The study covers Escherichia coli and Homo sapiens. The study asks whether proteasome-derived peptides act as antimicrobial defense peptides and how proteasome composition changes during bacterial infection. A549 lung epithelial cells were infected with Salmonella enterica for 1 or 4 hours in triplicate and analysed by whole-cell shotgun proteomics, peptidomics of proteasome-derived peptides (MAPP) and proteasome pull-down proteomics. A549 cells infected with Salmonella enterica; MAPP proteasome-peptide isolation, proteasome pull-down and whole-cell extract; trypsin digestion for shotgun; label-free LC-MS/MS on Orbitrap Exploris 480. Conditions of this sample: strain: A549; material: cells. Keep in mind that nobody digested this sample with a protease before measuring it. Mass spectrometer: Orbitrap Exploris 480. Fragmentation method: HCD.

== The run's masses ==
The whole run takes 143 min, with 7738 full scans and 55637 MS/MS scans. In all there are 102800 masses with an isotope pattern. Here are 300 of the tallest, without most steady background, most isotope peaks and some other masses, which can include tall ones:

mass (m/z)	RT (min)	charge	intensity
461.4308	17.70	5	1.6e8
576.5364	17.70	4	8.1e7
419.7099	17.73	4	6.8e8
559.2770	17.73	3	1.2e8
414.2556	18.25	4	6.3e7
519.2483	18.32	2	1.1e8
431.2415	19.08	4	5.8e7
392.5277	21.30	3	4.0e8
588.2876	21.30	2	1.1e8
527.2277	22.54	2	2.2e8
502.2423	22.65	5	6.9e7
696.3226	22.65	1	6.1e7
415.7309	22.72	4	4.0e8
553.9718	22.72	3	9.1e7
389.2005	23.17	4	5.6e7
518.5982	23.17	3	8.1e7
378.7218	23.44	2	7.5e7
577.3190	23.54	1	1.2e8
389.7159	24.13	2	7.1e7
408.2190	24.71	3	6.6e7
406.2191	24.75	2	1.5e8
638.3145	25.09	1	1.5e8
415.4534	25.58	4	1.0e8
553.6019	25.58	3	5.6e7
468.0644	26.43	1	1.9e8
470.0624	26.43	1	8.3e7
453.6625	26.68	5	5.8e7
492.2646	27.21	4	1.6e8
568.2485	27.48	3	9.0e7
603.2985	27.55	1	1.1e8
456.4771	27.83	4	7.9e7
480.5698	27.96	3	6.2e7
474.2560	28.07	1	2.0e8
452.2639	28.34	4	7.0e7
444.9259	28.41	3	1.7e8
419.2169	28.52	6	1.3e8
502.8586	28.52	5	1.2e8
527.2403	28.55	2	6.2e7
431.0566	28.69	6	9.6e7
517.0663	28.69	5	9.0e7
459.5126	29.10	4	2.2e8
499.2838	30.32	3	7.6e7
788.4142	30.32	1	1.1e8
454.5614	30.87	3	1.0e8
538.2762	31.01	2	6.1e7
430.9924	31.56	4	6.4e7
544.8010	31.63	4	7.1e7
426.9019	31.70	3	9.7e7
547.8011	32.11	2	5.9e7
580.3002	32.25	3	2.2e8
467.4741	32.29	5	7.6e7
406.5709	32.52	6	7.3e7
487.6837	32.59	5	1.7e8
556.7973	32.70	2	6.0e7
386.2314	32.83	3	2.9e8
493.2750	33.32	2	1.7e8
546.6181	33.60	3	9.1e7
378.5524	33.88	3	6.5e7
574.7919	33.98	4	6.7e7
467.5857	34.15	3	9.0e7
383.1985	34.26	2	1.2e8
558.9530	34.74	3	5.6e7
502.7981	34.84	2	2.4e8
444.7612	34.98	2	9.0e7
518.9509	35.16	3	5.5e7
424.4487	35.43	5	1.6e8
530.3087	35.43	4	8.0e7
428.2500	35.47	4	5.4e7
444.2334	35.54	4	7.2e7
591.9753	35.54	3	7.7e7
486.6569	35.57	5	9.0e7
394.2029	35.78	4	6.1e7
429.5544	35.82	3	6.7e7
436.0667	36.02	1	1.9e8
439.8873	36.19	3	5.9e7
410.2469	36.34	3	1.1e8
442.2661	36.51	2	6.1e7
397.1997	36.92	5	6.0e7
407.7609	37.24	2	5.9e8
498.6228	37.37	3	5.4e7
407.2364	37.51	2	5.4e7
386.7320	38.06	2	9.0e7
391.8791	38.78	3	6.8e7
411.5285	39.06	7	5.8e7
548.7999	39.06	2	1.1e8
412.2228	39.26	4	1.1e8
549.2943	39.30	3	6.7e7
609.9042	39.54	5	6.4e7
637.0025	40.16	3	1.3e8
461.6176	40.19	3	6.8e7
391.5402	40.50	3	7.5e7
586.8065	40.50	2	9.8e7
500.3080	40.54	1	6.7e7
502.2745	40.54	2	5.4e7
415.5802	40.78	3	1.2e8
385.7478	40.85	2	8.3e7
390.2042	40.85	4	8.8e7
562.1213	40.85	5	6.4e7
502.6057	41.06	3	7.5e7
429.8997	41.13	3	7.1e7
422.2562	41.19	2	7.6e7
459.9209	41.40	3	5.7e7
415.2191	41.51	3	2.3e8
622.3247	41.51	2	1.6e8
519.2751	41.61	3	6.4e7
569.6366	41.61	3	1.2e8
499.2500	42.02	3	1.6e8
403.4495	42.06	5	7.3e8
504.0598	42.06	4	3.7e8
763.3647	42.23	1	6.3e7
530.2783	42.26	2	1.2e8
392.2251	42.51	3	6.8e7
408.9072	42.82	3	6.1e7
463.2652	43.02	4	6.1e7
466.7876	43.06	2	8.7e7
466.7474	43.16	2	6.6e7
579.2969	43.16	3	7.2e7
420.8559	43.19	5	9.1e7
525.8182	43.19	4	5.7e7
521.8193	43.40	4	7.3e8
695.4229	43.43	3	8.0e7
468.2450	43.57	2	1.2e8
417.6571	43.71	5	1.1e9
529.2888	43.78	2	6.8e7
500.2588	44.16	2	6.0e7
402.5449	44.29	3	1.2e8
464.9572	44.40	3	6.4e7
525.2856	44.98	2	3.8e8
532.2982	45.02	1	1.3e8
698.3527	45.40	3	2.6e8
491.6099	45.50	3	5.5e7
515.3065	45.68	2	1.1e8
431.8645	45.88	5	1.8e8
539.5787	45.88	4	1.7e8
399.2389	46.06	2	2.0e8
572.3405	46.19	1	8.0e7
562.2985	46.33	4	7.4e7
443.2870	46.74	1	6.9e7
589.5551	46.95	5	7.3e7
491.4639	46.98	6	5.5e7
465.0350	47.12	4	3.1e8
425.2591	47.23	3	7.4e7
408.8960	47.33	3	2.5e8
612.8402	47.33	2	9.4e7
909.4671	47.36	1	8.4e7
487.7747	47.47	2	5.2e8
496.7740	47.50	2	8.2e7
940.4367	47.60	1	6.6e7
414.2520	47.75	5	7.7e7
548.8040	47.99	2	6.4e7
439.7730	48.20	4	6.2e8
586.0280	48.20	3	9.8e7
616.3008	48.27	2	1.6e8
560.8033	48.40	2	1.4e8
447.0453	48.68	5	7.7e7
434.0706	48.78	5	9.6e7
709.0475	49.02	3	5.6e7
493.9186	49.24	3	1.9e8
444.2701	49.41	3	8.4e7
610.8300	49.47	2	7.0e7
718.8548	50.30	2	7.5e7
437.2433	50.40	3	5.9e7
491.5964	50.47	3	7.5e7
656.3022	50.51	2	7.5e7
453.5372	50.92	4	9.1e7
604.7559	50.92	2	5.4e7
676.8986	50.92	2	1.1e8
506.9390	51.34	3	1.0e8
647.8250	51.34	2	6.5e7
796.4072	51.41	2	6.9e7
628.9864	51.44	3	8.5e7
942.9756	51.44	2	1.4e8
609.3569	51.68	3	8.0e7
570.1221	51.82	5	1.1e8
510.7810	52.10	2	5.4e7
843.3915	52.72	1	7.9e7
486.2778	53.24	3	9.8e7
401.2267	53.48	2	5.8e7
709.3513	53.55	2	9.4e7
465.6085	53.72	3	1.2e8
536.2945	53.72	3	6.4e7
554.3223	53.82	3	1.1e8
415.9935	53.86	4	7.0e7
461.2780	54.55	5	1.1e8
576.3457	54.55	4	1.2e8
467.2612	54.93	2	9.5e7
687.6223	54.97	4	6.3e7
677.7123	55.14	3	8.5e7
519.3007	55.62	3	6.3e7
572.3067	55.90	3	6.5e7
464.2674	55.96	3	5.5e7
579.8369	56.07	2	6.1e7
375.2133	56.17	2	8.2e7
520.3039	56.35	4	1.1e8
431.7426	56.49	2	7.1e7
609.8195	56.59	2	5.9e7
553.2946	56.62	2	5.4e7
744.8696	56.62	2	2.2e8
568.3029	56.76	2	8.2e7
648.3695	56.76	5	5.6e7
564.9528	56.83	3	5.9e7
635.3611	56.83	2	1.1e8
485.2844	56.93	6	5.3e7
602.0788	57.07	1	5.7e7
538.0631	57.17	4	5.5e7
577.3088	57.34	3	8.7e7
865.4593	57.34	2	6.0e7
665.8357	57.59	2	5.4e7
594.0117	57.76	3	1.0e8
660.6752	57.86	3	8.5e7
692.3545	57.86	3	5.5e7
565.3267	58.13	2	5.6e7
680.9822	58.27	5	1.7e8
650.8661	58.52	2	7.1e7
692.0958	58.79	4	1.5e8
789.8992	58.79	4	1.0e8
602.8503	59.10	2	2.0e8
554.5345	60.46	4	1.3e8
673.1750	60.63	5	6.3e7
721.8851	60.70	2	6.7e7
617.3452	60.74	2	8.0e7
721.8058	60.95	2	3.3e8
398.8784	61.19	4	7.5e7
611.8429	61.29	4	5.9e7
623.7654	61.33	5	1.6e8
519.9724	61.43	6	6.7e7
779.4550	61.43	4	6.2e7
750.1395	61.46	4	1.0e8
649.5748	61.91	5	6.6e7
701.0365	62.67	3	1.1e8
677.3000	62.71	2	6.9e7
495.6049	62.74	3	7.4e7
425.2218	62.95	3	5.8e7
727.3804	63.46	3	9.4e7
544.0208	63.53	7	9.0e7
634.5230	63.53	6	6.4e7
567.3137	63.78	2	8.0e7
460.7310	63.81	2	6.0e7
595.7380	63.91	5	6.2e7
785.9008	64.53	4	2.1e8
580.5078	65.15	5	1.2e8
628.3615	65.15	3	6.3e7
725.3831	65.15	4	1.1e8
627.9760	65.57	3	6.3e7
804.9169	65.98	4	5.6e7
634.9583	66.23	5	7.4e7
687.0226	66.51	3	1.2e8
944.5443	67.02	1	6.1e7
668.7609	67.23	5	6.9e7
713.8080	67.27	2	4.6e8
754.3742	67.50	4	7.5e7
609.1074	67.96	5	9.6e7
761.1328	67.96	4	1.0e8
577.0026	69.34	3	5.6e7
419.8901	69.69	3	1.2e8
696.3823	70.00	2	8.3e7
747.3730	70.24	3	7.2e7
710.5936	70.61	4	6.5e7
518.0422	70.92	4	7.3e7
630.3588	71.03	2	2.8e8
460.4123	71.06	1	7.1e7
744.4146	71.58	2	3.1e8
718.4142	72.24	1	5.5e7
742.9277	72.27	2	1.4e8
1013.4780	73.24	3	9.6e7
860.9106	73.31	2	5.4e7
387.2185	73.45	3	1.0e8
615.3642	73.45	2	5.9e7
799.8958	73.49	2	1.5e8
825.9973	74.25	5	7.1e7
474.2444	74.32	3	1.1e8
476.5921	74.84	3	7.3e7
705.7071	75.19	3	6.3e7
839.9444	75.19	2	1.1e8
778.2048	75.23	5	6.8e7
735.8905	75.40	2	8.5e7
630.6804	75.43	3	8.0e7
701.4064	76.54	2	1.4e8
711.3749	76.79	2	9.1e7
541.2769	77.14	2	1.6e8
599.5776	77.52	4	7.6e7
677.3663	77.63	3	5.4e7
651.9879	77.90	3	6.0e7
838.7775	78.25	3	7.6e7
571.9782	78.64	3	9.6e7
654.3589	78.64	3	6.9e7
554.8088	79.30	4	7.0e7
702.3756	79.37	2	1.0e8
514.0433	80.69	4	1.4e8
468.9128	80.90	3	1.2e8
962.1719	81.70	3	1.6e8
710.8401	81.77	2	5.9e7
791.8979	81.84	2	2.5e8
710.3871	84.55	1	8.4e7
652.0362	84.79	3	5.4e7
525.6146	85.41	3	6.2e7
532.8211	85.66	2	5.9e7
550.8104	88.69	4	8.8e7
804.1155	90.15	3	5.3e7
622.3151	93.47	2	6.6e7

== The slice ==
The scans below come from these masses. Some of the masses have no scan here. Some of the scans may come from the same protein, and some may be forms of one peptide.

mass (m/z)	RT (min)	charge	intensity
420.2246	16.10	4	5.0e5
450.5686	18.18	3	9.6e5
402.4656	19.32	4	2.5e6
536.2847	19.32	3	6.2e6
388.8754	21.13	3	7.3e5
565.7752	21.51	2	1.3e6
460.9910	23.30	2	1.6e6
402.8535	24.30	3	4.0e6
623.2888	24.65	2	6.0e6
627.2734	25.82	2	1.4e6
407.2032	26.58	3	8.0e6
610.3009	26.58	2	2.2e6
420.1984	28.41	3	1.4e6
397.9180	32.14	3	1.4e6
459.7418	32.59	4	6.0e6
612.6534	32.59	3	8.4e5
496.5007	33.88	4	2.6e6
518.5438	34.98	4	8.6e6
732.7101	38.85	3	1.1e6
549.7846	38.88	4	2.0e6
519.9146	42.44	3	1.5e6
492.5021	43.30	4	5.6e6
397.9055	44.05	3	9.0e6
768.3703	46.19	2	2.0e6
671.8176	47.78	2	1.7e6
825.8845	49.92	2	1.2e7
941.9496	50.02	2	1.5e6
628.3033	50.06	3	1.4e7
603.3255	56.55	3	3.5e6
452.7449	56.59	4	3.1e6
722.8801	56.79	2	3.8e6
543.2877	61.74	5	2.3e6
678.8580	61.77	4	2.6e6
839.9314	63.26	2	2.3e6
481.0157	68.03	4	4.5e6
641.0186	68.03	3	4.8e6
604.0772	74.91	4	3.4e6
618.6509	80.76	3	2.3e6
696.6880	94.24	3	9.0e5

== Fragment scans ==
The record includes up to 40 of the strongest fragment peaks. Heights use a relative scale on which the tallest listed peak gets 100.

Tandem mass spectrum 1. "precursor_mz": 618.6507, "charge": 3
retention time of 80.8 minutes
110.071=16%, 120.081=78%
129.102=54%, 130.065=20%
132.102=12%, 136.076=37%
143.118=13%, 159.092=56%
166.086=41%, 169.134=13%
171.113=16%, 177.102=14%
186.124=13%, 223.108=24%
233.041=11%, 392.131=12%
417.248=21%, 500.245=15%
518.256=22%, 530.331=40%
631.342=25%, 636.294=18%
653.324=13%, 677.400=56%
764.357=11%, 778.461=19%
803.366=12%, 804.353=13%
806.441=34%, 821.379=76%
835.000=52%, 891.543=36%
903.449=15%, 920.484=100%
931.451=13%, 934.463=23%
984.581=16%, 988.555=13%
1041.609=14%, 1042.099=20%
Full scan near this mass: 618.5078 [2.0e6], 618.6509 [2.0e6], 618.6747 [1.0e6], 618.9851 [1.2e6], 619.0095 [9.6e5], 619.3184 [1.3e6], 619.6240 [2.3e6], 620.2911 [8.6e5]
First choice: KGSFSEQGINEFLREL
P(correct): 99%
Assigned peaks:
mz,ion
120.08,immonium F
132.10,y1
143.12,internal-GI-CO
171.11,internal-GI
186.12,b2
417.25,y3
530.33,y4
636.29,b6
677.40,y5
764.36,b7
803.37,b8-H2O
804.35,b8-NH3
806.44,y6
821.38,b8
903.45,y7-NH3
920.48,y7
934.46,b9

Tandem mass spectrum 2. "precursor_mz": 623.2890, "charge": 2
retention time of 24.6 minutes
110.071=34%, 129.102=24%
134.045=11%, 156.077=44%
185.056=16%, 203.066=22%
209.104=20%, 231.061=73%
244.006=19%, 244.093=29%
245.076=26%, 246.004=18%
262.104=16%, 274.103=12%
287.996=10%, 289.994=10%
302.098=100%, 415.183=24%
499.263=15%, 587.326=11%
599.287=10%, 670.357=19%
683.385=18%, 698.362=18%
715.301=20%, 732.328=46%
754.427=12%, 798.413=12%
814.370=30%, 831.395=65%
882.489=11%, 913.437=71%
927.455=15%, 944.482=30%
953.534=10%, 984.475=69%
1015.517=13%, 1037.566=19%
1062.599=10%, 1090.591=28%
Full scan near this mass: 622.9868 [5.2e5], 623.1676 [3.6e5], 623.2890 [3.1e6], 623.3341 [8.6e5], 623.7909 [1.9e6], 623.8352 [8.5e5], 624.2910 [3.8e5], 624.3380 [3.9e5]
First choice: DDALVRQDAQD
P(correct): 99%
Assigned peaks:
mz,ion
134.05,y1
203.07,a2
231.06,b2
244.09,y2-H2O
245.08,y2-NH3
262.10,y2
274.10,a3
302.10,b3
415.18,b4
499.26,internal-VRQD
670.36,b6
715.30,y6-NH3
732.33,y6
798.41,b7
814.37,y7-NH3
831.40,y7
913.44,b8
927.46,y8-NH3
944.48,y8
984.48,b9
1015.52,y9

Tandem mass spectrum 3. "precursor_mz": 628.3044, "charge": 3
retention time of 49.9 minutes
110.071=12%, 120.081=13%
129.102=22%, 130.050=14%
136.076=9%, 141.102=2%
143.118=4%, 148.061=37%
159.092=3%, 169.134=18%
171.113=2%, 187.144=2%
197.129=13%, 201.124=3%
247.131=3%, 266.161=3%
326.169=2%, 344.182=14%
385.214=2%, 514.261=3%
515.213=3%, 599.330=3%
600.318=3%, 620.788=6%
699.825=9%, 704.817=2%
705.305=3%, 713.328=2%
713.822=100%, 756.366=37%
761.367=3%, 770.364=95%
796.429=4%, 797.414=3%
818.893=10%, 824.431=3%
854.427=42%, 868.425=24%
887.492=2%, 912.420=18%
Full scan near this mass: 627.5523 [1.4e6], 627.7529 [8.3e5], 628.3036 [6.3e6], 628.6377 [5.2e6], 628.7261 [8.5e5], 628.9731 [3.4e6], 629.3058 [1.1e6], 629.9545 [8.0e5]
First choice: VEREPWDGRDGELPVE
P(correct): 99%
Assigned peaks:
mz,ion
130.05,y1-H2O
148.06,y1
159.09,immonium W
169.13,internal-PV-CO
197.13,internal-PV
201.12,a2
247.13,y2
326.17,y3-H2O
344.18,y3
514.26,b4
620.79,b10++
704.82,b12-H2O++
705.31,b12-NH3++
713.82,b12++
761.37,b13-H2O++
770.36,b13++
818.89,b14++
868.43,b15++
912.42,b7

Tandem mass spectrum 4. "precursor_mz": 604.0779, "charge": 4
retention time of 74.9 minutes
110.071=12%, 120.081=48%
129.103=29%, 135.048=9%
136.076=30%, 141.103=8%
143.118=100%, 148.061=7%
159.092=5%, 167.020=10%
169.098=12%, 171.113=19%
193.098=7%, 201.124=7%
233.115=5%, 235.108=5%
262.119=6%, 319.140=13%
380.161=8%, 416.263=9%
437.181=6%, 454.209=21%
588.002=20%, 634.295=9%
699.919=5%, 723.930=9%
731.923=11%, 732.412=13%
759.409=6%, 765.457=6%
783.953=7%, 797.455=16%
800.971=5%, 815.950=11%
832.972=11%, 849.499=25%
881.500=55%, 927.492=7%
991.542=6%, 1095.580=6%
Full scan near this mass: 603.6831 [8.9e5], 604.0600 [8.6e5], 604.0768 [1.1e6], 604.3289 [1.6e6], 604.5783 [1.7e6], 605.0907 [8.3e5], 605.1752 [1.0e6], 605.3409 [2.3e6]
First choice: GIGGFGYPAM[+15.9949]AAINARKMKFALL
P(correct): 50%
Alternative assignments: GIGGFGYPAMAAINARKM[+15.9949]KFALL 40%
Too few site-determining ions to place the modification firmly.
Assigned peaks for the leading candidate:
mz,ion
120.08,immonium F
136.08,immonium Y
141.10,internal-PA-CO
143.12,a2
169.10,internal-PA
171.11,b2
262.12,internal-GGF
319.14,internal-GGFG
588.00,y16+++
634.30,b7-H2O
723.93,y13++
765.46,y14-CH4SO++
797.46,y14++
800.97,y15-CH4SO++
832.97,y15++
849.50,y16-CH4SO++
881.50,y16++
991.54,y18++

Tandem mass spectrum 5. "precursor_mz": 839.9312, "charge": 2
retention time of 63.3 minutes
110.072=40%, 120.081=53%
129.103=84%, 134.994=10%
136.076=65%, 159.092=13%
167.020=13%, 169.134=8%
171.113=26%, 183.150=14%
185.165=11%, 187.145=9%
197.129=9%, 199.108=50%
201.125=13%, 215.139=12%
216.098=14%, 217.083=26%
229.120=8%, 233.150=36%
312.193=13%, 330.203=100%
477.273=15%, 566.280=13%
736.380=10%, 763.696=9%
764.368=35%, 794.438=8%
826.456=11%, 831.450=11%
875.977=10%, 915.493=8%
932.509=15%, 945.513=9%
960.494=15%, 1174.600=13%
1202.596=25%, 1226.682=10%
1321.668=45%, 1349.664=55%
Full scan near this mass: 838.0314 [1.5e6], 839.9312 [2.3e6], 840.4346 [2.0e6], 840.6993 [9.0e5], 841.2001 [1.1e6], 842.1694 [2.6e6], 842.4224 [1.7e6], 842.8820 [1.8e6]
First choice: SFGRGSTAPVGGGAFPTI
P(correct): 90%
Assigned peaks:
mz,ion
120.08,immonium F
169.13,internal-PV-CO
171.11,internal-PT-CO
197.13,internal-PV
199.11,internal-PT
215.14,y2-H2O
233.15,y2
312.19,y3-H2O
330.20,y3
477.27,y4
566.28,b13++
736.38,a8
764.37,b8
915.49,y10
960.49,b10
1174.60,y13
1202.60,b14
1321.67,a15
1349.66,b15

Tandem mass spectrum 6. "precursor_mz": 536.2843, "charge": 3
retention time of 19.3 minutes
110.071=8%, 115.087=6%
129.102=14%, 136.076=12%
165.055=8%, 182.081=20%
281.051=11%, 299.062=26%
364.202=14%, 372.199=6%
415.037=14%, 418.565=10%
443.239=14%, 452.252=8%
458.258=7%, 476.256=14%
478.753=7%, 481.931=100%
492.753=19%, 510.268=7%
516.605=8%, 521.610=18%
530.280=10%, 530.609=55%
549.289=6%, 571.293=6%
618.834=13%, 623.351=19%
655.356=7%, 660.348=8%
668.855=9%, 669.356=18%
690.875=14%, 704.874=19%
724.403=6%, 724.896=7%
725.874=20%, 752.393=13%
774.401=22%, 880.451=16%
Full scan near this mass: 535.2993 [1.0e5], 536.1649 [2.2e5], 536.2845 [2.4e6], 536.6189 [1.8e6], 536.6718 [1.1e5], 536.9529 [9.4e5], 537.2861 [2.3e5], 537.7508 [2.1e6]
First choice: RNTAQRQEIRTAY
P(correct): 99%
Assigned peaks:
mz,ion
136.08,immonium Y
182.08,y1
364.20,b6++
372.20,b3
443.24,b4
492.75,b8++
510.27,y4
530.28,precursor-H2O+++
530.61,precursor-NH3+++
549.29,b9++
571.29,b5
618.83,b10-NH3++
623.35,y5
668.86,y11++
669.36,b11-NH3++
704.87,b12-NH3++
725.87,y12++
752.39,y6
880.45,y7

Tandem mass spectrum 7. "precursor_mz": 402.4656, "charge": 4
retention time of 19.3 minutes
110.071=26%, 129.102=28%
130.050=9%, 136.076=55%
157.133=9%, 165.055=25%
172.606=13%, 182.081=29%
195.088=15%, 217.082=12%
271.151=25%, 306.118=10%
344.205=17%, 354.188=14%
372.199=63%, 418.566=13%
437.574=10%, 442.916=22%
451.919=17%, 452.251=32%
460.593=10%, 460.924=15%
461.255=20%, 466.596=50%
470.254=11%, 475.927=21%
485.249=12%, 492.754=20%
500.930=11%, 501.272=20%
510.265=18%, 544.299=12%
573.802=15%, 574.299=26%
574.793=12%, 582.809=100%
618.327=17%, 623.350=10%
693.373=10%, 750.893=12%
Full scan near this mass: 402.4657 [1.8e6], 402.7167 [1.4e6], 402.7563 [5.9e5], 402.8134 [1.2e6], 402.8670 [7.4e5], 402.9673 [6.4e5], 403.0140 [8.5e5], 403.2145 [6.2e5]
The same neutral mass as scan 6, at another charge and at about the same time. Shared peaks include scan 6's b3, b8++, y1, y4 and y5.
First choice: RNTAQRQEIRTAY
P(correct): 99%
Assigned peaks:
mz,ion
136.08,immonium Y
182.08,y1
271.15,b2
344.21,a3
354.19,b3-H2O
372.20,b3
418.57,b10+++
452.25,b11+++
475.93,b12+++
492.75,b8++
510.27,y4
573.80,y9-H2O++
574.30,y9-NH3++
582.81,y9++
618.33,y10++
623.35,y5

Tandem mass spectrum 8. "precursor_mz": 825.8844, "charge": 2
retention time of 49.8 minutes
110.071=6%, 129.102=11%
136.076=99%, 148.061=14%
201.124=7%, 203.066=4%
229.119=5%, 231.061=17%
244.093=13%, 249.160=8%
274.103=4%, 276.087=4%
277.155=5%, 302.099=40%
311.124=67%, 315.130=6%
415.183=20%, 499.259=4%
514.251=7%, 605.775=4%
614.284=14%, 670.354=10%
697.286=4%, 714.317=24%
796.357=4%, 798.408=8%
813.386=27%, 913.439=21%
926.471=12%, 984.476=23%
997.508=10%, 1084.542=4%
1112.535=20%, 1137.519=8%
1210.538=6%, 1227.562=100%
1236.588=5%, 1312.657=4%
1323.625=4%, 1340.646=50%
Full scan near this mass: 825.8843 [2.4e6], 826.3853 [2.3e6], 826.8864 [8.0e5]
Compared with scan 2, the neutral mass is about 405.19 Da heavier. The peaks in common include scan 2's b2, b3, b4, b6, b7, b8 and b9. Shifted by that mass: that scan's y6 to 1137.52 (y9 here), y7 to 1236.59 (y10 here).
First choice: DDALVRQDAQDLYE
P(correct): 99%
Assigned peaks:
mz,ion
136.08,immonium Y
148.06,y1
201.12,internal-DL-CO
203.07,a2
229.12,internal-DL
231.06,b2
244.09,internal-QD
249.16,internal-LY-CO
274.10,a3
277.16,internal-LY
302.10,b3
311.12,y2
315.13,internal-QDA
415.18,b4
499.26,internal-VRQD
514.25,b5
605.78,b11-NH3++
614.28,b11++
670.35,b6
798.41,b7
913.44,b8
984.48,b9
1084.54,a10
1112.54,b10
1137.52,y9
1210.54,b11-NH3
1227.56,b11
1236.59,y10
1312.66,a12
1323.63,b12-NH3
1340.65,b12

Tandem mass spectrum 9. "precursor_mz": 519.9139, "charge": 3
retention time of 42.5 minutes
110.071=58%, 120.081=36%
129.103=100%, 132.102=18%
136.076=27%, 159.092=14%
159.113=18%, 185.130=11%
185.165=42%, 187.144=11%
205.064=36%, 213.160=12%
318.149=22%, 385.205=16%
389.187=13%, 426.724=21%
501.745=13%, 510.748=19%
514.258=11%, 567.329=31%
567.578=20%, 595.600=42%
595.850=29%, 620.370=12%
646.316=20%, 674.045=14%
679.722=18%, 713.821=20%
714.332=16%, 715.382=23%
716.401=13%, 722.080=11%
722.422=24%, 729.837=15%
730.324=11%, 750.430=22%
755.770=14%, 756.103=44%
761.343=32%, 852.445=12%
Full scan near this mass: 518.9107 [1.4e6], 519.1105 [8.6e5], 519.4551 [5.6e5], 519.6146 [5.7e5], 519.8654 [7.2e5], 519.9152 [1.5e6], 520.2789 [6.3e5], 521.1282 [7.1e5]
First choice: VEREPWDGRDGEL
P(correct): 90%
Assigned peaks:
mz,ion
132.10,y1
159.09,immonium W
514.26,b4
646.32,y6
713.82,b12++
729.84,y12++
761.34,y7

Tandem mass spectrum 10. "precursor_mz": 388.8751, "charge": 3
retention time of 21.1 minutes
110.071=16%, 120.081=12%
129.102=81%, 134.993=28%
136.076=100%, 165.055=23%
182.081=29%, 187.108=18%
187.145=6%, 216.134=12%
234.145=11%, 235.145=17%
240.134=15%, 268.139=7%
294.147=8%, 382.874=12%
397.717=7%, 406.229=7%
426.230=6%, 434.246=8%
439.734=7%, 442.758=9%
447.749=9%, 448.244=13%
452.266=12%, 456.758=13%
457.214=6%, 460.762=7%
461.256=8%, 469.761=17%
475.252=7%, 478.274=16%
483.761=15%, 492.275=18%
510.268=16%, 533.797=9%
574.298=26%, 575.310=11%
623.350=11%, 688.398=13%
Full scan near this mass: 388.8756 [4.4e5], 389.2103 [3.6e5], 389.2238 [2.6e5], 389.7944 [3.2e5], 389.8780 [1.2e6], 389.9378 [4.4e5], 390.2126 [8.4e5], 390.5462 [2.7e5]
Against scan 6, the neutral mass is about 442.23 Da lighter. The peaks in common include that scan's y1, y4 and y5.
First choice: QRQEIRTAY
P(correct): 99%
Assigned peaks:
mz,ion
136.08,immonium Y
182.08,y1
268.14,b2-NH3
382.87,precursor-H2O+++
397.72,b6-NH3++
406.23,b6++
447.75,b7-H2O++
448.24,b7-NH3++
456.76,b7++
483.76,b8-NH3++
492.28,b8++
510.27,y4
623.35,y5

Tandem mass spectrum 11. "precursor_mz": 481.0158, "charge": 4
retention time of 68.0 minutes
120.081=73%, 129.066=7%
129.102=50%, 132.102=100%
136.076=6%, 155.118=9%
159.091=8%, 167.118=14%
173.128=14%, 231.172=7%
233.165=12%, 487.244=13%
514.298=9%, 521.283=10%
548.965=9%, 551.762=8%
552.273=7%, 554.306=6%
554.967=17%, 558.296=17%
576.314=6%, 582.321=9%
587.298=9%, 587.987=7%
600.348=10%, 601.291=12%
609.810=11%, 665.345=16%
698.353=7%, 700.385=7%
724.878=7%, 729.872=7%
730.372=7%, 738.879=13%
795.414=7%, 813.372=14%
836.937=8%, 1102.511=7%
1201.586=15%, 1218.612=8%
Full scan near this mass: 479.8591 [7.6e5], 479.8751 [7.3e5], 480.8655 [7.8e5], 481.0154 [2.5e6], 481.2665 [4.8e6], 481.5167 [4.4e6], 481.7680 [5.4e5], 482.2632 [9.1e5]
First choice: AGEKKWGTDEVKFLTVL
P(correct): 99%
Assigned peaks:
mz,ion
120.08,immonium F
129.07,b2
132.10,y1
159.09,immonium W
231.17,y2
487.24,b9++
514.30,b5
551.76,b10++
601.29,b11++
665.35,b12++
700.39,b6
729.87,b13-H2O++
730.37,b13-NH3++
738.88,b13++
795.41,b14++
836.94,b15-H2O++
1102.51,b10
1201.59,b11

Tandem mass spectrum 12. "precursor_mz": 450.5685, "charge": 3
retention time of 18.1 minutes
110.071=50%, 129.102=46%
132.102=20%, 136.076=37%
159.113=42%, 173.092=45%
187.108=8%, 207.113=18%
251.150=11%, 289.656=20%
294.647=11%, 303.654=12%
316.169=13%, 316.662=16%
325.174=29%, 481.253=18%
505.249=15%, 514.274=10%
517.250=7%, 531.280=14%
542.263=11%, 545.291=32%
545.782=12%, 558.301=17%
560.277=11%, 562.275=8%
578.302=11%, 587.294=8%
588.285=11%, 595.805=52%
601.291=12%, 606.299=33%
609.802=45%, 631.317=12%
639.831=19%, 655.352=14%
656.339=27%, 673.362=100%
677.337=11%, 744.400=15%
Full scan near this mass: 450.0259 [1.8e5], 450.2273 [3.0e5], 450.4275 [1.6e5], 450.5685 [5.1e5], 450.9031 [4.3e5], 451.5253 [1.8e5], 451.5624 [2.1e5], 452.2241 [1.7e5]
First choice: AYRNTAQRQEI
P(correct): 99%
Assigned peaks:
mz,ion
132.10,y1
136.08,immonium Y
173.09,internal-TA
207.11,a2
294.65,b5-H2O++
303.65,b5++
481.25,b8++
505.25,b4
558.30,y9++
578.30,a5
588.29,b5-H2O
601.29,b10-NH3++
606.30,b5
609.80,b10++
631.32,y10-NH3++
639.83,y10++
655.35,y5-H2O
656.34,y5-NH3
673.36,y5
677.34,b6
744.40,y6

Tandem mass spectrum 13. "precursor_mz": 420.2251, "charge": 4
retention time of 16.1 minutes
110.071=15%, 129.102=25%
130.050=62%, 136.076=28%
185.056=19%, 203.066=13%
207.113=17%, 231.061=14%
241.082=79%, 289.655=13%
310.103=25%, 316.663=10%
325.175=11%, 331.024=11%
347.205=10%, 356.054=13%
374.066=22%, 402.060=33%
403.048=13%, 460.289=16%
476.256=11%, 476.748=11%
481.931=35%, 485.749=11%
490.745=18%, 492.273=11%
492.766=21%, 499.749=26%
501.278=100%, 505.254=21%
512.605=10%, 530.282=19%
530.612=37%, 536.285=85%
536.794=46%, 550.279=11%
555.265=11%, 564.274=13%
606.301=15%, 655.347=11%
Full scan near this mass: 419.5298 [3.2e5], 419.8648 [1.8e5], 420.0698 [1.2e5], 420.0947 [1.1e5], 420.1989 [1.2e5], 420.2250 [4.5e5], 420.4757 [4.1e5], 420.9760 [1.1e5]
Relative to scan 12, this peptide measures about 328.19 Da heavier. Recurring here: scan 12's b4 and b5. Shifted by that mass: that scan's y1 to 460.29 (y4 here).
First choice: AYRNTAQRQEIRTA
P(correct): 99%
Assigned peaks:
mz,ion
136.08,immonium Y
207.11,a2
347.21,y3
460.29,y4
481.93,y12+++
492.27,y8-H2O++
492.77,y8-NH3++
501.28,y8++
505.25,b4
530.28,b13+++
536.29,y13+++
536.79,y9++
606.30,b5

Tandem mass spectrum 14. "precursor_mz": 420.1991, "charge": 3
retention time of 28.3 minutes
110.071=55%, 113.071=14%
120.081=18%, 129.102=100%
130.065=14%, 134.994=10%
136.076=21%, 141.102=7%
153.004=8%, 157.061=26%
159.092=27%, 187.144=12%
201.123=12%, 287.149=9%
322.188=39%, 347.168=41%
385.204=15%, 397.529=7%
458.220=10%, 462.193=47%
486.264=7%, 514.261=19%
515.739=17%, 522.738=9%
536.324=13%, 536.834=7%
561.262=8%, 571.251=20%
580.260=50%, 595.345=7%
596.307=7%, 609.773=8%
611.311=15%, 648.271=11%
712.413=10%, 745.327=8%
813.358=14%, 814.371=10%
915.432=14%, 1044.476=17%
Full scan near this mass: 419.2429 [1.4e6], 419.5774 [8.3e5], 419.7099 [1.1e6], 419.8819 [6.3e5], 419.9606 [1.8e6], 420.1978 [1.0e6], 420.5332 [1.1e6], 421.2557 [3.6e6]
Against scan 9, this peptide measures about 299.14 Da lighter. Shared peaks include scan 9's b4. Moved by the same mass, divided by the ion's charge: scan 9's y6 to 347.17 (y3 here), y7 to 462.19 (y4 here), y12++ to 580.26 (y9++ here).
First choice: VEREPWDGRD
P(correct): 99%
Assigned peaks:
mz,ion
159.09,immonium W
201.12,a2
347.17,y3
462.19,y4
486.26,a4
514.26,b4
515.74,y8++
571.25,y9-H2O++
580.26,y9++
611.31,b5
648.27,y5
745.33,y6

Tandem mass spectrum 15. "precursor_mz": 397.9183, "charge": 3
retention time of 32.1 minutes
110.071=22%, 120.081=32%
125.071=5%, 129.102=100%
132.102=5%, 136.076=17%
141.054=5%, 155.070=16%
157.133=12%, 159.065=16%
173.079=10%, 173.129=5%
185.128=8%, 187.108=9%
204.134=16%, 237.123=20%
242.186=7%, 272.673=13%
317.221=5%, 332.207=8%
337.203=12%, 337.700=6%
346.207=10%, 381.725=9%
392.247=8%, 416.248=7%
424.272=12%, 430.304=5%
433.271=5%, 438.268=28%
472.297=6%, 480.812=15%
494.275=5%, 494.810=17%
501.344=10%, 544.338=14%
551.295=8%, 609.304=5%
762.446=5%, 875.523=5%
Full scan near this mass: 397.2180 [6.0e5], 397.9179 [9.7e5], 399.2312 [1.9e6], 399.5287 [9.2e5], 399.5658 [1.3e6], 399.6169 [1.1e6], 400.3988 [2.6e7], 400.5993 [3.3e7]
First choice: RKMKFALLKG
P(correct): 99%
Assigned peaks:
mz,ion
120.08,immonium F
157.13,internal-AL-CO
185.13,internal-AL
187.11,y2-NH3
204.13,y2
242.19,internal-LK
272.67,b4++
317.22,y3
337.20,b5-H2O++
346.21,b5++
381.73,b6++
392.25,precursor-NH3+++
416.25,b3
430.30,y4
438.27,b7++
494.81,b8++
501.34,y5
544.34,b4
762.45,b6
875.52,b7

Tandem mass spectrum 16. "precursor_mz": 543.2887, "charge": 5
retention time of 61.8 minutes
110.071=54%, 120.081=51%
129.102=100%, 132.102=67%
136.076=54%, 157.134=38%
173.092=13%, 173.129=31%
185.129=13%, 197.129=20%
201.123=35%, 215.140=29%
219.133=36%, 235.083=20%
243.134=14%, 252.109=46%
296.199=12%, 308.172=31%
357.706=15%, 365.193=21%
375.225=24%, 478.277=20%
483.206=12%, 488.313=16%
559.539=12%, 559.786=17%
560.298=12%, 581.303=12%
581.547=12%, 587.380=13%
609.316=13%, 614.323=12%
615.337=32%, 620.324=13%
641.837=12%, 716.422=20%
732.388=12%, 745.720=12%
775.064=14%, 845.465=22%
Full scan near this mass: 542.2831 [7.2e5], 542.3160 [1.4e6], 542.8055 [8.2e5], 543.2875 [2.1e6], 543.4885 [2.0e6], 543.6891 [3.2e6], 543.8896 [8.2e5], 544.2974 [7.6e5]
First choice: NHLLHVFDEYKRISQKDIEQSI
P(correct): 90%
Assigned peaks:
mz,ion
110.07,immonium H
120.08,immonium F
132.10,y1
136.08,immonium Y
201.12,y2-H2O
215.14,internal-IE-CO
219.13,y2
235.08,b2-NH3
243.13,internal-IE
252.11,b2
308.17,b5++
357.71,b6++
365.19,b3
478.28,b4
615.34,b5
745.72,y18+++

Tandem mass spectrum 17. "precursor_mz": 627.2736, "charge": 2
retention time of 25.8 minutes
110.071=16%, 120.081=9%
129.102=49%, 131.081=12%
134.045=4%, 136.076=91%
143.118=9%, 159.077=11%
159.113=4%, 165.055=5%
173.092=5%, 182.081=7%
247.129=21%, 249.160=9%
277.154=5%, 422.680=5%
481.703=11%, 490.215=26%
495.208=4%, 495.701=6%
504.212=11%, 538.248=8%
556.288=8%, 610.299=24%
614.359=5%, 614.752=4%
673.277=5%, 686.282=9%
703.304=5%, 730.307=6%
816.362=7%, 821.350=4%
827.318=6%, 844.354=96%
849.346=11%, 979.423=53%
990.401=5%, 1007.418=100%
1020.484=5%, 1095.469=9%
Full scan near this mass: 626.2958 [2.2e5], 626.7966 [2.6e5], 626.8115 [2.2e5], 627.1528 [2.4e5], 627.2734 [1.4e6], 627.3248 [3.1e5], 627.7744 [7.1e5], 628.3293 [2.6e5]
First choice: SAGGRDEGNYLD
P(correct): 99%
Assigned peaks:
mz,ion
131.08,a2
134.05,y1
136.08,immonium Y
159.08,b2
247.13,y2
249.16,internal-YL-CO
277.15,internal-YL
422.68,b9++
495.21,b10-H2O++
495.70,b10-NH3++
504.21,b10++
730.31,b8
816.36,a9
844.35,b9
979.42,a10
1007.42,b10
1095.47,y10

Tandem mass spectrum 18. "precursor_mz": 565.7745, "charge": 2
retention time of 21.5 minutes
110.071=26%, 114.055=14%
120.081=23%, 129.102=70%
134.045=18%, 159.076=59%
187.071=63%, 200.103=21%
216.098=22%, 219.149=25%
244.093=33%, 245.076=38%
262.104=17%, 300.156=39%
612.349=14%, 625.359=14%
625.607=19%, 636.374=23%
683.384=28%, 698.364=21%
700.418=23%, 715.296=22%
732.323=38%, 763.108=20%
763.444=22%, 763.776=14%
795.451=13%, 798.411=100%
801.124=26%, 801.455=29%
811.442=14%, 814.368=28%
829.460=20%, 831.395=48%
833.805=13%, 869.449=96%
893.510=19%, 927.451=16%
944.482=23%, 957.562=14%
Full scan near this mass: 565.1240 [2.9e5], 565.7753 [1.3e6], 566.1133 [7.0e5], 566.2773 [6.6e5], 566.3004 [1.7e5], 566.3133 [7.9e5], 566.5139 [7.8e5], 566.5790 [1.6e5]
Against scan 2, this peptide measures about 115.03 Da lighter. Recurring here: scan 2's y1, y2, y6, y7 and y8. Shifted by that mass: that scan's b3 to 187.07 (b2 here), b4 to 300.16 (b3 here), b7 to 683.38 (b6 here), b8 to 798.41 (b7 here), b9 to 869.45 (b8 here).
First choice: DALVRQDAQD
P(correct): 99%
Assigned peaks:
mz,ion
134.05,y1
159.08,a2
187.07,b2
200.10,internal-AQ
244.09,y2-H2O
245.08,y2-NH3
262.10,y2
300.16,b3
683.38,b6
715.30,y6-NH3
732.32,y6
798.41,b7
814.37,y7-NH3
831.40,y7
869.45,b8
927.45,y8-NH3
944.48,y8

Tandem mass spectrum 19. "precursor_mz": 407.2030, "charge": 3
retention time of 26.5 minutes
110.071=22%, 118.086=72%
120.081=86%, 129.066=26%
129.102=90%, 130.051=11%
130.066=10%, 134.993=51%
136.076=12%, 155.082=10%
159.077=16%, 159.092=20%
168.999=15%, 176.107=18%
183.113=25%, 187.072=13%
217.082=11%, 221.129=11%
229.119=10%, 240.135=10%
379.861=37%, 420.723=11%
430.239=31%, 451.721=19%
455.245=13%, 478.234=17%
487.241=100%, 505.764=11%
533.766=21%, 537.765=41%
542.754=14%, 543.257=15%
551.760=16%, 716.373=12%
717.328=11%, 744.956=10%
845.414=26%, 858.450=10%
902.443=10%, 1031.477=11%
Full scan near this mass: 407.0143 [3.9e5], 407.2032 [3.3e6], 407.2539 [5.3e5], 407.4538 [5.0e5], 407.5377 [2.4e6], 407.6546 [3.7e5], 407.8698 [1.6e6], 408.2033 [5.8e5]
Relative to scan 11, this peptide measures about 701.45 Da lighter. Recurring here: that scan's b2, b9++ and b10++.
First choice: AGEKKWGTDEV
P(correct): 90%
Assigned peaks:
mz,ion
118.09,y1
129.07,b2
159.09,immonium W
229.12,y2-H2O
420.72,b8-H2O++
478.23,b9-H2O++
487.24,b9++
537.77,y9-NH3++
542.75,b10-H2O++
543.26,b10-H2O++ isotope
551.76,b10++
858.45,b8

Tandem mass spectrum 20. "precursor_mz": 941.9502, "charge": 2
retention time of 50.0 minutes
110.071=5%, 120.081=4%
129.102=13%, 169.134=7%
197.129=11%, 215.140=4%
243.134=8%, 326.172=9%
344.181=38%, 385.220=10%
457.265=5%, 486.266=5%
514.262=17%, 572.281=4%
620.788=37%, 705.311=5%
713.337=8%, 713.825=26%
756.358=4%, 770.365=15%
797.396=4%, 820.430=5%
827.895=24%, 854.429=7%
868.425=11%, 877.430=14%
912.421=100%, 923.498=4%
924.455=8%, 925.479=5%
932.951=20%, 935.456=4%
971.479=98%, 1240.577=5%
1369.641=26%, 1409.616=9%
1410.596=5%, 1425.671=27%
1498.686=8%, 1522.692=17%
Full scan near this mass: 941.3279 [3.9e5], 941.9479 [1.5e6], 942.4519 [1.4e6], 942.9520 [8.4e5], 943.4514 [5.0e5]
The same neutral mass as scan 3, at another charge and at about the same time. Shared peaks include that scan's b4, b7, b10++, b12++, b13++, b15++ and y3.
First choice: VEREPWDGRDGELPVE
P(correct): 99%
Assigned peaks:
mz,ion
169.13,internal-PV-CO
197.13,internal-PV
215.14,internal-EL-CO
243.13,internal-EL
326.17,y3-H2O
344.18,y3
385.22,b3
457.27,y4
486.27,a4
514.26,b4
620.79,b10++
705.31,b12-NH3++
713.83,b12++
770.37,b13++
797.40,b6
827.90,y14++
868.43,b15++
912.42,b7
932.95,precursor-H2O++
971.48,y9
1240.58,b10
1369.64,y12
1409.62,b12-NH3
1498.69,y13
1522.69,b13-NH3

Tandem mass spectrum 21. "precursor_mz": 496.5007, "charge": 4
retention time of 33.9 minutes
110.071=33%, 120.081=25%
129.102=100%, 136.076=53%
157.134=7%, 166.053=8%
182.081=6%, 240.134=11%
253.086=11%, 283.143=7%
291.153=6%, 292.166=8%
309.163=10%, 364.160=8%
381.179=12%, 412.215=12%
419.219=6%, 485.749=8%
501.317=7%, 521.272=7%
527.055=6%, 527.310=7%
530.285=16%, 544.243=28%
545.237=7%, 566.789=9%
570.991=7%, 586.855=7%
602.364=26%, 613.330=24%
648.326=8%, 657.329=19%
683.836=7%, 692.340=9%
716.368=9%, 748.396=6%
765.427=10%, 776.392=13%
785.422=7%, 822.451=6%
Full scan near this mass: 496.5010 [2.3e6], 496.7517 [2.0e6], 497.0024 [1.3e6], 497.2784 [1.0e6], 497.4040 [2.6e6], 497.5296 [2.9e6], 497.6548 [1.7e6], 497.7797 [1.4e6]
First choice: MRNKSAYFAEKLYKSM[+15.9949]
P(correct): 99%
Assigned peaks:
mz,ion
120.08,immonium F
136.08,immonium Y
166.05,y1
253.09,y2
309.16,b5++
381.18,y3
530.29,b4
544.24,y4
566.79,y9++
648.33,y10++
657.33,y5
683.84,y11++
785.42,y6

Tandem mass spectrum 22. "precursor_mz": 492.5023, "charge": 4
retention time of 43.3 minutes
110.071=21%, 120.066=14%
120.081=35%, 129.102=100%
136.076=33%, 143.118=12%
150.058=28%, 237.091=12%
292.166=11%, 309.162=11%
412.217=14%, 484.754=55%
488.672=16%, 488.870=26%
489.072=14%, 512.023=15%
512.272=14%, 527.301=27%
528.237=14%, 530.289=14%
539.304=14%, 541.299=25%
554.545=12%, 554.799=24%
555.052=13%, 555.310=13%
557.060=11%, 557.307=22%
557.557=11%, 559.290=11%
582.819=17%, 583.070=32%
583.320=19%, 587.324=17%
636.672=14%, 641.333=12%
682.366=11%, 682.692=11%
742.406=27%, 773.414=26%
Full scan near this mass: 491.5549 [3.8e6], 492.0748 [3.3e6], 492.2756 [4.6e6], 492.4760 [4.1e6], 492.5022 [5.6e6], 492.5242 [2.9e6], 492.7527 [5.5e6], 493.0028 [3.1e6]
Compared with scan 21, the neutral mass is about 15.99 Da lighter. The peaks in common include scan 21's b4 and b5++. Shifted by that mass: scan 21's y1 to 150.06, y2 to 237.09, y5 to 641.33.
First choice: MRNKSAYFAEKLYKSM
P(correct): 90%
Assigned peaks:
mz,ion
120.08,immonium F
136.08,immonium Y
150.06,y1
237.09,y2
309.16,b5++
512.27,b4-H2O
530.29,b4
641.33,y5

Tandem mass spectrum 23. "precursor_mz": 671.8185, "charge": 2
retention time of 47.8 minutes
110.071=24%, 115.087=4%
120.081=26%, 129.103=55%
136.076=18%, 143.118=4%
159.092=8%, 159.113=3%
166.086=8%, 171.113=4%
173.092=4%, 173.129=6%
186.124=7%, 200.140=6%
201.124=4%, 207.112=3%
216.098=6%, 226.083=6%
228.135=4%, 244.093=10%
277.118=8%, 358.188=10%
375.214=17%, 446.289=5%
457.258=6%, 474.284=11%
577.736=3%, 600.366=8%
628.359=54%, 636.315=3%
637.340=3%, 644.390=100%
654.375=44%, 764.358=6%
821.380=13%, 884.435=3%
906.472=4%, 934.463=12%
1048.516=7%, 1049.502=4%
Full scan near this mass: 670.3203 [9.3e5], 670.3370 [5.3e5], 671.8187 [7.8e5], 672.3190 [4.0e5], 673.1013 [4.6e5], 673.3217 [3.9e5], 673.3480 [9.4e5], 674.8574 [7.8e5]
Against scan 1, this peptide measures about 511.31 Da lighter. The peaks in common include scan 1's b2, b7, b8 and b9. Shifted by that mass: that scan's y5 to 166.09 (y1 here).
First choice: KGSFSEQGINEF
P(correct): 99%
Assigned peaks:
mz,ion
120.08,immonium F
166.09,y1
186.12,b2
277.12,y2-H2O
764.36,b7
821.38,b8
906.47,a9
934.46,b9
1048.52,b10

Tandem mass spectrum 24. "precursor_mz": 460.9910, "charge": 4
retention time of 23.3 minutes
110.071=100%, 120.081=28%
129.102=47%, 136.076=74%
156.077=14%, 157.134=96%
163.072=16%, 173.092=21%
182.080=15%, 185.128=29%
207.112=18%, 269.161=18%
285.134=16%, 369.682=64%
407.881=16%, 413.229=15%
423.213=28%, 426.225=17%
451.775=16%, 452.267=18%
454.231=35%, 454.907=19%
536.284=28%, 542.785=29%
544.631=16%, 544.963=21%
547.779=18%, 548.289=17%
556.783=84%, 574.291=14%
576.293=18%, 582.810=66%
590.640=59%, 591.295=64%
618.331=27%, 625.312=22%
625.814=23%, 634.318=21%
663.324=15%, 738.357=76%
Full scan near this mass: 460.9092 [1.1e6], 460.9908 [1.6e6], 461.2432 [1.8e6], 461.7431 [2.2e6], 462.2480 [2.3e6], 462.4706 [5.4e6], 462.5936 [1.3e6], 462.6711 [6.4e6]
Against scan 13, this peptide measures about 163.06 Da heavier. Moved by the same mass, divided by the ion's charge: that scan's y8++ to 582.81 (y9++ here), y9++ to 618.33 (y10++ here), y12+++ to 536.28 (y13+++ here), y13+++ to 590.64 (y14+++ here).
First choice: AYRNTAQRQEIRTAY
P(correct): 85%
Assigned peaks:
mz,ion
136.08,immonium Y
182.08,y1
207.11,a2
413.23,internal-QRQ
536.28,y13+++
574.29,y9-NH3++
582.81,y9++
590.64,y14+++
618.33,y10++

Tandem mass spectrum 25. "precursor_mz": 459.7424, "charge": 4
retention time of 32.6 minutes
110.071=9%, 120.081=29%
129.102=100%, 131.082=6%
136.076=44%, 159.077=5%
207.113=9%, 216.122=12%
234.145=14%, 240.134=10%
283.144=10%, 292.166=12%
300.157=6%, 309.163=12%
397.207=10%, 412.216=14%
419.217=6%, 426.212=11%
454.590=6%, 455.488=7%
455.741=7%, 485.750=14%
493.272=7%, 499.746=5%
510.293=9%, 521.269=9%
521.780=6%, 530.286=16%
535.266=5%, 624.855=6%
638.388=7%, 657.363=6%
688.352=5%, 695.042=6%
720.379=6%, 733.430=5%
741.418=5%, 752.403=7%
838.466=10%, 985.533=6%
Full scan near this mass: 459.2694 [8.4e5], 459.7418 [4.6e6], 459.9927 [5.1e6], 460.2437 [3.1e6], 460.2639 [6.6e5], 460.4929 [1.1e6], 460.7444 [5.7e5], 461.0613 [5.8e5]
Against scan 22, this peptide measures about 131.04 Da lighter. Shared peaks include scan 22's b4 and b5++. Moved by the same mass: that scan's y5 to 510.29 (y4 here).
First choice: MRNKSAYFAEKLYKS
P(correct): 99%
Assigned peaks:
mz,ion
120.08,immonium F
131.08,internal-SA-CO
136.08,immonium Y
159.08,internal-SA
234.15,y2
292.17,internal-YK
300.16,b5-H2O++
309.16,b5++
397.21,y3
426.21,b7++
455.49,precursor-NH3++++
455.74,precursor-NH3++++ isotope
493.27,y8++
499.75,b8++
510.29,y4
530.29,b4
535.27,b9++
638.39,y5
688.35,b6
720.38,b12++
838.47,y7
985.53,y8

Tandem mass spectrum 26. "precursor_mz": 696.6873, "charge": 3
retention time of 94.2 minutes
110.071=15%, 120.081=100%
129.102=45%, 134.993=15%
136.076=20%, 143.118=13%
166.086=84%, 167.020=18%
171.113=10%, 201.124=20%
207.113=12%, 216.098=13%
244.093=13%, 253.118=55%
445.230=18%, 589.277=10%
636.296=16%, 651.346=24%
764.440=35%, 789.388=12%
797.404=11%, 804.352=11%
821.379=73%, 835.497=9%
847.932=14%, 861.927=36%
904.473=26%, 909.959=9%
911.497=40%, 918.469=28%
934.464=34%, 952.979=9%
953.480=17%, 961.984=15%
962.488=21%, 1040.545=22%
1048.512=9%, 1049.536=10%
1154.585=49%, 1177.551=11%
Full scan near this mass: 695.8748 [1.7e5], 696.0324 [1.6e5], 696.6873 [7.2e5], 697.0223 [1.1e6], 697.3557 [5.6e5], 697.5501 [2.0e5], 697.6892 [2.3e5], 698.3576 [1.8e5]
Compared with scan 1, the neutral mass is about 234.11 Da heavier. Recurring here: that scan's b6, b8 and b9. Shifted by that mass: scan 1's y3 to 651.35 (y5 here), y5 to 911.50 (y7 here), y6 to 1040.55 (y8 here), y7 to 1154.59 (y9 here).
First choice: KGSFSEQGINEFLRELSF
P(correct): 99%
Assigned peaks:
mz,ion
120.08,immonium F
143.12,internal-GI-CO
166.09,y1
171.11,internal-GI
201.12,internal-LS
216.10,internal-NE-CO
244.09,internal-NE
253.12,y2
589.28,b11++
636.30,b6
651.35,y5
797.40,b14++
804.35,b8-NH3
821.38,b8
861.93,b15++
909.96,b16-NH3++
911.50,y7
918.47,b16++
934.46,b9
952.98,b17-H2O++
953.48,b17-NH3++
961.98,b17++
962.49,b17++ isotope
1040.55,y8
1048.51,b10
1154.59,y9
1177.55,b11

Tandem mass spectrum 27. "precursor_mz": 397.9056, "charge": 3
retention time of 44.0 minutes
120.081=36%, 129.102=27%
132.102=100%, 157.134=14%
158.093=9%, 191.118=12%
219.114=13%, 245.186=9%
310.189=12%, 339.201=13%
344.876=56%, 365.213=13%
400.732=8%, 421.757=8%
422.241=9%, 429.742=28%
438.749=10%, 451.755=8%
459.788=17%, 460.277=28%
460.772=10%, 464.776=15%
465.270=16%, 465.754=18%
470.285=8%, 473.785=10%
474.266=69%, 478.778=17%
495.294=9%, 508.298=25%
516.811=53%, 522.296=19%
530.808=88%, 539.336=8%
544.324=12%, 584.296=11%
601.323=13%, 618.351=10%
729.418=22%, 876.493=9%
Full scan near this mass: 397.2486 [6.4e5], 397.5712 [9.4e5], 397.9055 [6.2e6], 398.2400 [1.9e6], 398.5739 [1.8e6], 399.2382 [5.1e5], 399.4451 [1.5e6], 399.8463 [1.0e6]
First choice: NARKMKFALL
P(correct): 99%
Assigned peaks:
mz,ion
120.08,immonium F
132.10,y1
158.09,a2
191.12,internal-FA-CO
219.11,internal-FA
245.19,y2
365.21,b6++
429.74,b7-H2O++
438.75,b7++
465.75,b8-NH3++
470.29,b4
474.27,b8++
522.30,b9-NH3++
530.81,b9++
539.34,y9++
584.30,b5-NH3
601.32,b5
729.42,b6
876.49,b7

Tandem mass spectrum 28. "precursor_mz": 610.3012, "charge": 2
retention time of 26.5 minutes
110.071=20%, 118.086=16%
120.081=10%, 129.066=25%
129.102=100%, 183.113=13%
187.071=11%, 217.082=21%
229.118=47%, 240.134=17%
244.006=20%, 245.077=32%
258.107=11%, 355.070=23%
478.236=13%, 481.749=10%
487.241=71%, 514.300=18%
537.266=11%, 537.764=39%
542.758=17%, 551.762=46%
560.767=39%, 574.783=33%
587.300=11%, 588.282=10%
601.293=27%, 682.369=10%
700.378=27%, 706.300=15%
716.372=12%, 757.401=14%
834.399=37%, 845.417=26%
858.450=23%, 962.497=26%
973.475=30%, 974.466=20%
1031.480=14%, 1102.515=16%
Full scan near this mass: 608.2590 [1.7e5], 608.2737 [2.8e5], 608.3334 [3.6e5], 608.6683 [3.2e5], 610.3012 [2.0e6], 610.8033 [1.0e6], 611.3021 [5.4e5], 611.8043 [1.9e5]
Same neutral mass as scan 19, at another charge and at about the same time. Shared peaks include scan 19's b2, b8, b9++, b10++ and y1.
First choice: AGEKKWGTDEV
P(correct): 99%
Assigned peaks:
mz,ion
118.09,y1
129.07,b2
187.07,internal-GE
217.08,internal-TD
229.12,y2-H2O
245.08,internal-DE
258.11,b3
478.24,b9-H2O++
481.75,y8++
487.24,b9++
514.30,b5
537.27,y9-H2O++
537.76,y9-NH3++
542.76,b10-H2O++
551.76,b10++
574.78,y10++
601.29,precursor-H2O++
682.37,b6-H2O
700.38,b6
706.30,y6
757.40,b7
834.40,y7
858.45,b8
962.50,y8
973.48,b9
1102.52,b10

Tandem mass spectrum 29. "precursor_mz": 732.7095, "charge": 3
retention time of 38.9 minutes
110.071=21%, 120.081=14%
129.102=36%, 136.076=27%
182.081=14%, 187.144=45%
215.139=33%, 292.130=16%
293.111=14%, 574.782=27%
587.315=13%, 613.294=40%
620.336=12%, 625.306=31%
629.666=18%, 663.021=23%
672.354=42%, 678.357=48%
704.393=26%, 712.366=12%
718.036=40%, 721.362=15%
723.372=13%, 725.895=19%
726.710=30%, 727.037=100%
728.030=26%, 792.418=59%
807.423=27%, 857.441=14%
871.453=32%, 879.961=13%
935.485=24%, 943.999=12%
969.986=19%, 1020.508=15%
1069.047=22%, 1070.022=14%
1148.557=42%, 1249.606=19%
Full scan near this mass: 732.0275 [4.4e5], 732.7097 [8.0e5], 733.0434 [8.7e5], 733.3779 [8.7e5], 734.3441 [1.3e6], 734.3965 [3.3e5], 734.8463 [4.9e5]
First choice: RTPEEIRRISQTYQQQY
P(correct): 90%
Assigned peaks:
mz,ion
136.08,immonium Y
182.08,y1
292.13,y2-H2O
293.11,y2-NH3
613.29,b5
725.90,b12-NH3++
726.71,precursor-H2O+++
727.04,precursor-NH3+++
792.42,y12++
807.42,b13-NH3++
871.45,b14-NH3++
879.96,b14++
935.49,b15-NH3++
944.00,b15++
969.99,y15++
1020.51,y16++

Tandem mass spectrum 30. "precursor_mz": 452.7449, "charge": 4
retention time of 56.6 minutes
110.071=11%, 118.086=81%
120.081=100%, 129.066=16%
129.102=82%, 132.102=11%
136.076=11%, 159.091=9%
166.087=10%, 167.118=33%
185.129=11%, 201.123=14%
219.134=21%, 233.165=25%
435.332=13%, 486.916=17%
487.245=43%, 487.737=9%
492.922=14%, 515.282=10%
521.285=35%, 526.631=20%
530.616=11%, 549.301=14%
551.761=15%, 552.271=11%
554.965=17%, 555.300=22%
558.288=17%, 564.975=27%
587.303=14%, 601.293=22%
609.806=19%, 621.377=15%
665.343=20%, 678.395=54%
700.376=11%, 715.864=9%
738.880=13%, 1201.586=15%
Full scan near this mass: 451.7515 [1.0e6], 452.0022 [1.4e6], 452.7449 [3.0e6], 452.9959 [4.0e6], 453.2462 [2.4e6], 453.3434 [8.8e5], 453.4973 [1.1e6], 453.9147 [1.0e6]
Against scan 11, this peptide measures about 113.08 Da lighter. Recurring here: scan 11's b2, b6, b9++, b10++, b11, b11++, b12++ and b13++. Moved by the same mass: that scan's y2 to 118.09 (y1 here).
First choice: AGEKKWGTDEVKFLTV
P(correct): 99%
Assigned peaks:
mz,ion
118.09,y1
120.08,immonium F
129.07,b2
159.09,immonium W
201.12,y2-H2O
219.13,y2
487.25,b9++
492.92,b13+++
530.62,b14+++
551.76,b10++
601.29,b11++
665.34,b12++
700.38,b6
738.88,b13++
1201.59,b11

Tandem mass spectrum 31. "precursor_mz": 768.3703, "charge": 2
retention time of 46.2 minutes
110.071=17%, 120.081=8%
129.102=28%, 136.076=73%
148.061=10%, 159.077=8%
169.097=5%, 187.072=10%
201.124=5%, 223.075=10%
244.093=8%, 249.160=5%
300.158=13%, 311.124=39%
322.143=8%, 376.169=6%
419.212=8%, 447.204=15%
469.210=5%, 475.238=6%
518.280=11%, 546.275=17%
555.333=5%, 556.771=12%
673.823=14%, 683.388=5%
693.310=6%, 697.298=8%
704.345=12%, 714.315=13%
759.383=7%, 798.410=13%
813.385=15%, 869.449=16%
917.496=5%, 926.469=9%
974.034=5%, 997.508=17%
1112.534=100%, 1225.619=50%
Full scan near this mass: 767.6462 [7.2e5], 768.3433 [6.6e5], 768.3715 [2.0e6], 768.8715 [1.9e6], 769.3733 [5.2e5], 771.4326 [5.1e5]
Compared with scan 8, this peptide measures about 115.03 Da lighter. Recurring here: scan 8's y1 and y2. Moved by the same mass: scan 8's b3 to 187.07 (b2 here), b4 to 300.16 (b3 here), b7 to 683.39 (b6 here), b8 to 798.41 (b7 here), b9 to 869.45 (b8 here).
First choice: DALVRQDAQDLYE
P(correct): 99%
Assigned peaks:
mz,ion
136.08,immonium Y
148.06,y1
159.08,a2
187.07,b2
244.09,internal-QD
300.16,b3
311.12,y2
556.77,b10++
683.39,b6
798.41,b7
869.45,b8
997.51,b9
1112.53,b10
1225.62,b11

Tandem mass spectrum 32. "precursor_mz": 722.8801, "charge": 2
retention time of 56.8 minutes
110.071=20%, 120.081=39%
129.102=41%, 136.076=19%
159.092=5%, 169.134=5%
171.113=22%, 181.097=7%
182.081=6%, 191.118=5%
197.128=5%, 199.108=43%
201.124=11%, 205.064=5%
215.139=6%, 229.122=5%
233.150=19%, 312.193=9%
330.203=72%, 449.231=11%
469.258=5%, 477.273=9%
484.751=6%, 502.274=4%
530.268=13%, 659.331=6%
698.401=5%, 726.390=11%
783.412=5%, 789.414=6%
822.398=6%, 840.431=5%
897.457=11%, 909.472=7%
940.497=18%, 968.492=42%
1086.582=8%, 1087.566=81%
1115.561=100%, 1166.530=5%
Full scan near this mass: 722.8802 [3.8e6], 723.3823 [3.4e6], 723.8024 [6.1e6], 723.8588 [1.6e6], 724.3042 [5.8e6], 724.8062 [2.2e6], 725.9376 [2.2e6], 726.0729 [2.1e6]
Compared with scan 5, this peptide measures about 234.10 Da lighter. Recurring here: that scan's y2, y3 and y4. Shifted by that mass, divided by the ion's charge: scan 5's b8 to 530.27 (b6 here), b10 to 726.39 (b8 here), b13++ to 449.23 (b11++ here), b14 to 968.49 (b12 here), b15 to 1115.56 (b13 here).
First choice: GRGSTAPVGGGAFPTI
P(correct): 99%
Assigned peaks:
mz,ion
120.08,immonium F
169.13,internal-PV-CO
171.11,internal-PT-CO
181.10,internal-PT-H2O
197.13,internal-PV
199.11,internal-PT
215.14,y2-H2O
233.15,y2
312.19,y3-H2O
330.20,y3
449.23,b11++
477.27,y4
484.75,b12++
502.27,a6
530.27,b6
726.39,b8
783.41,b9
840.43,b10
897.46,b11
940.50,a12
968.49,b12
1087.57,a13
1115.56,b13

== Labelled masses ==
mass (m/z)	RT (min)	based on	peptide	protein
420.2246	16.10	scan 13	AYRNTAQRQEIRTA	ANXA4
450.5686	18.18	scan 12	AYRNTAQRQEI	ANXA4
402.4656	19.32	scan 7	RNTAQRQEIRTAY	ANXA4
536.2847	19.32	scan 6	RNTAQRQEIRTAY	ANXA4
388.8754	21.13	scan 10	QRQEIRTAY	ANXA4
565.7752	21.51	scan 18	DALVRQDAQD	ANXA4
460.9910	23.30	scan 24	AYRNTAQRQEIRTAY	ANXA4
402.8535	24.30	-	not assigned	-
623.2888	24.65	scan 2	DDALVRQDAQD	ANXA4
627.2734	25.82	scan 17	SAGGRDEGNYLD	ANXA4
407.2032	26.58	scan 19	AGEKKWGTDEV	ANXA4
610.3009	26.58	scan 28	AGEKKWGTDEV	ANXA4
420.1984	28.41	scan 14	VEREPWDGRD	PDIA6
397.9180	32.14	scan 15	RKMKFALLKG	PDIA6
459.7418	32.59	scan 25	MRNKSAYFAEKLYKS	ANXA4
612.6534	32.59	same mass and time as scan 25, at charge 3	MRNKSAYFAEKLYKS	ANXA4
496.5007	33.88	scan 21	MRNKSAYFAEKLYKSM[+15.9949]	ANXA4
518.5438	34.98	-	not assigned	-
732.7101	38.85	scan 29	RTPEEIRRISQTYQQQY	ANXA4
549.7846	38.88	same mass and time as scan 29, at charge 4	RTPEEIRRISQTYQQQY	ANXA4
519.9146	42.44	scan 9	VEREPWDGRDGEL	PDIA6
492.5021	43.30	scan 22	MRNKSAYFAEKLYKSM	ANXA4
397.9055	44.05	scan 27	NARKMKFALL	PDIA6
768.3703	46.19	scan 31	DALVRQDAQDLYE	ANXA4
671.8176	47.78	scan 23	KGSFSEQGINEF	PDIA6
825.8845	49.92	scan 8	DDALVRQDAQDLYE	ANXA4
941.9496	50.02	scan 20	VEREPWDGRDGELPVE	PDIA6
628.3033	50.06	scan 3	VEREPWDGRDGELPVE	PDIA6
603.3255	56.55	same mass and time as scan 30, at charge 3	AGEKKWGTDEVKFLTV	ANXA4
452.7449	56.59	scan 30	AGEKKWGTDEVKFLTV	ANXA4
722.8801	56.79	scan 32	GRGSTAPVGGGAFPTI	PDIA6
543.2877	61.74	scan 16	NHLLHVFDEYKRISQKDIEQSI	ANXA4
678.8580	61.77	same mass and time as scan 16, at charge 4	NHLLHVFDEYKRISQKDIEQSI	ANXA4
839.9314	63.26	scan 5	SFGRGSTAPVGGGAFPTI	PDIA6
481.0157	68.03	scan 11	AGEKKWGTDEVKFLTVL	ANXA4
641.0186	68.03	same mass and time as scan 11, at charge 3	AGEKKWGTDEVKFLTVL	ANXA4
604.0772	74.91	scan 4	GIGGFGYPAM[+15.9949]AAINARKMKFALL (site uncertain)	PDIA6
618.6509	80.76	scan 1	KGSFSEQGINEFLREL	PDIA6
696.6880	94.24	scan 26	KGSFSEQGINEFLRELSF	PDIA6

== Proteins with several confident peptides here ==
- Scans 1, 3, 4, 5, 9, 14, 15, 20, 23, 26, 27 and 32: 11 peptides of Protein disulfide-isomerase A6 (PDIA6, Q15084). These scans cover residues 350-422 of its 440 residues.
- Scans 2, 6, 7, 8, 10, 11, 12, 13, 16, 17, 18, 19, 21, 22, 24, 25, 28, 29, 30 and 31: 17 peptides of Annexin A4 (ANXA4, P09525). These scans cover residues 42-56, 116-132, 156-197, 203-224 and 243-258 of its 319 residues.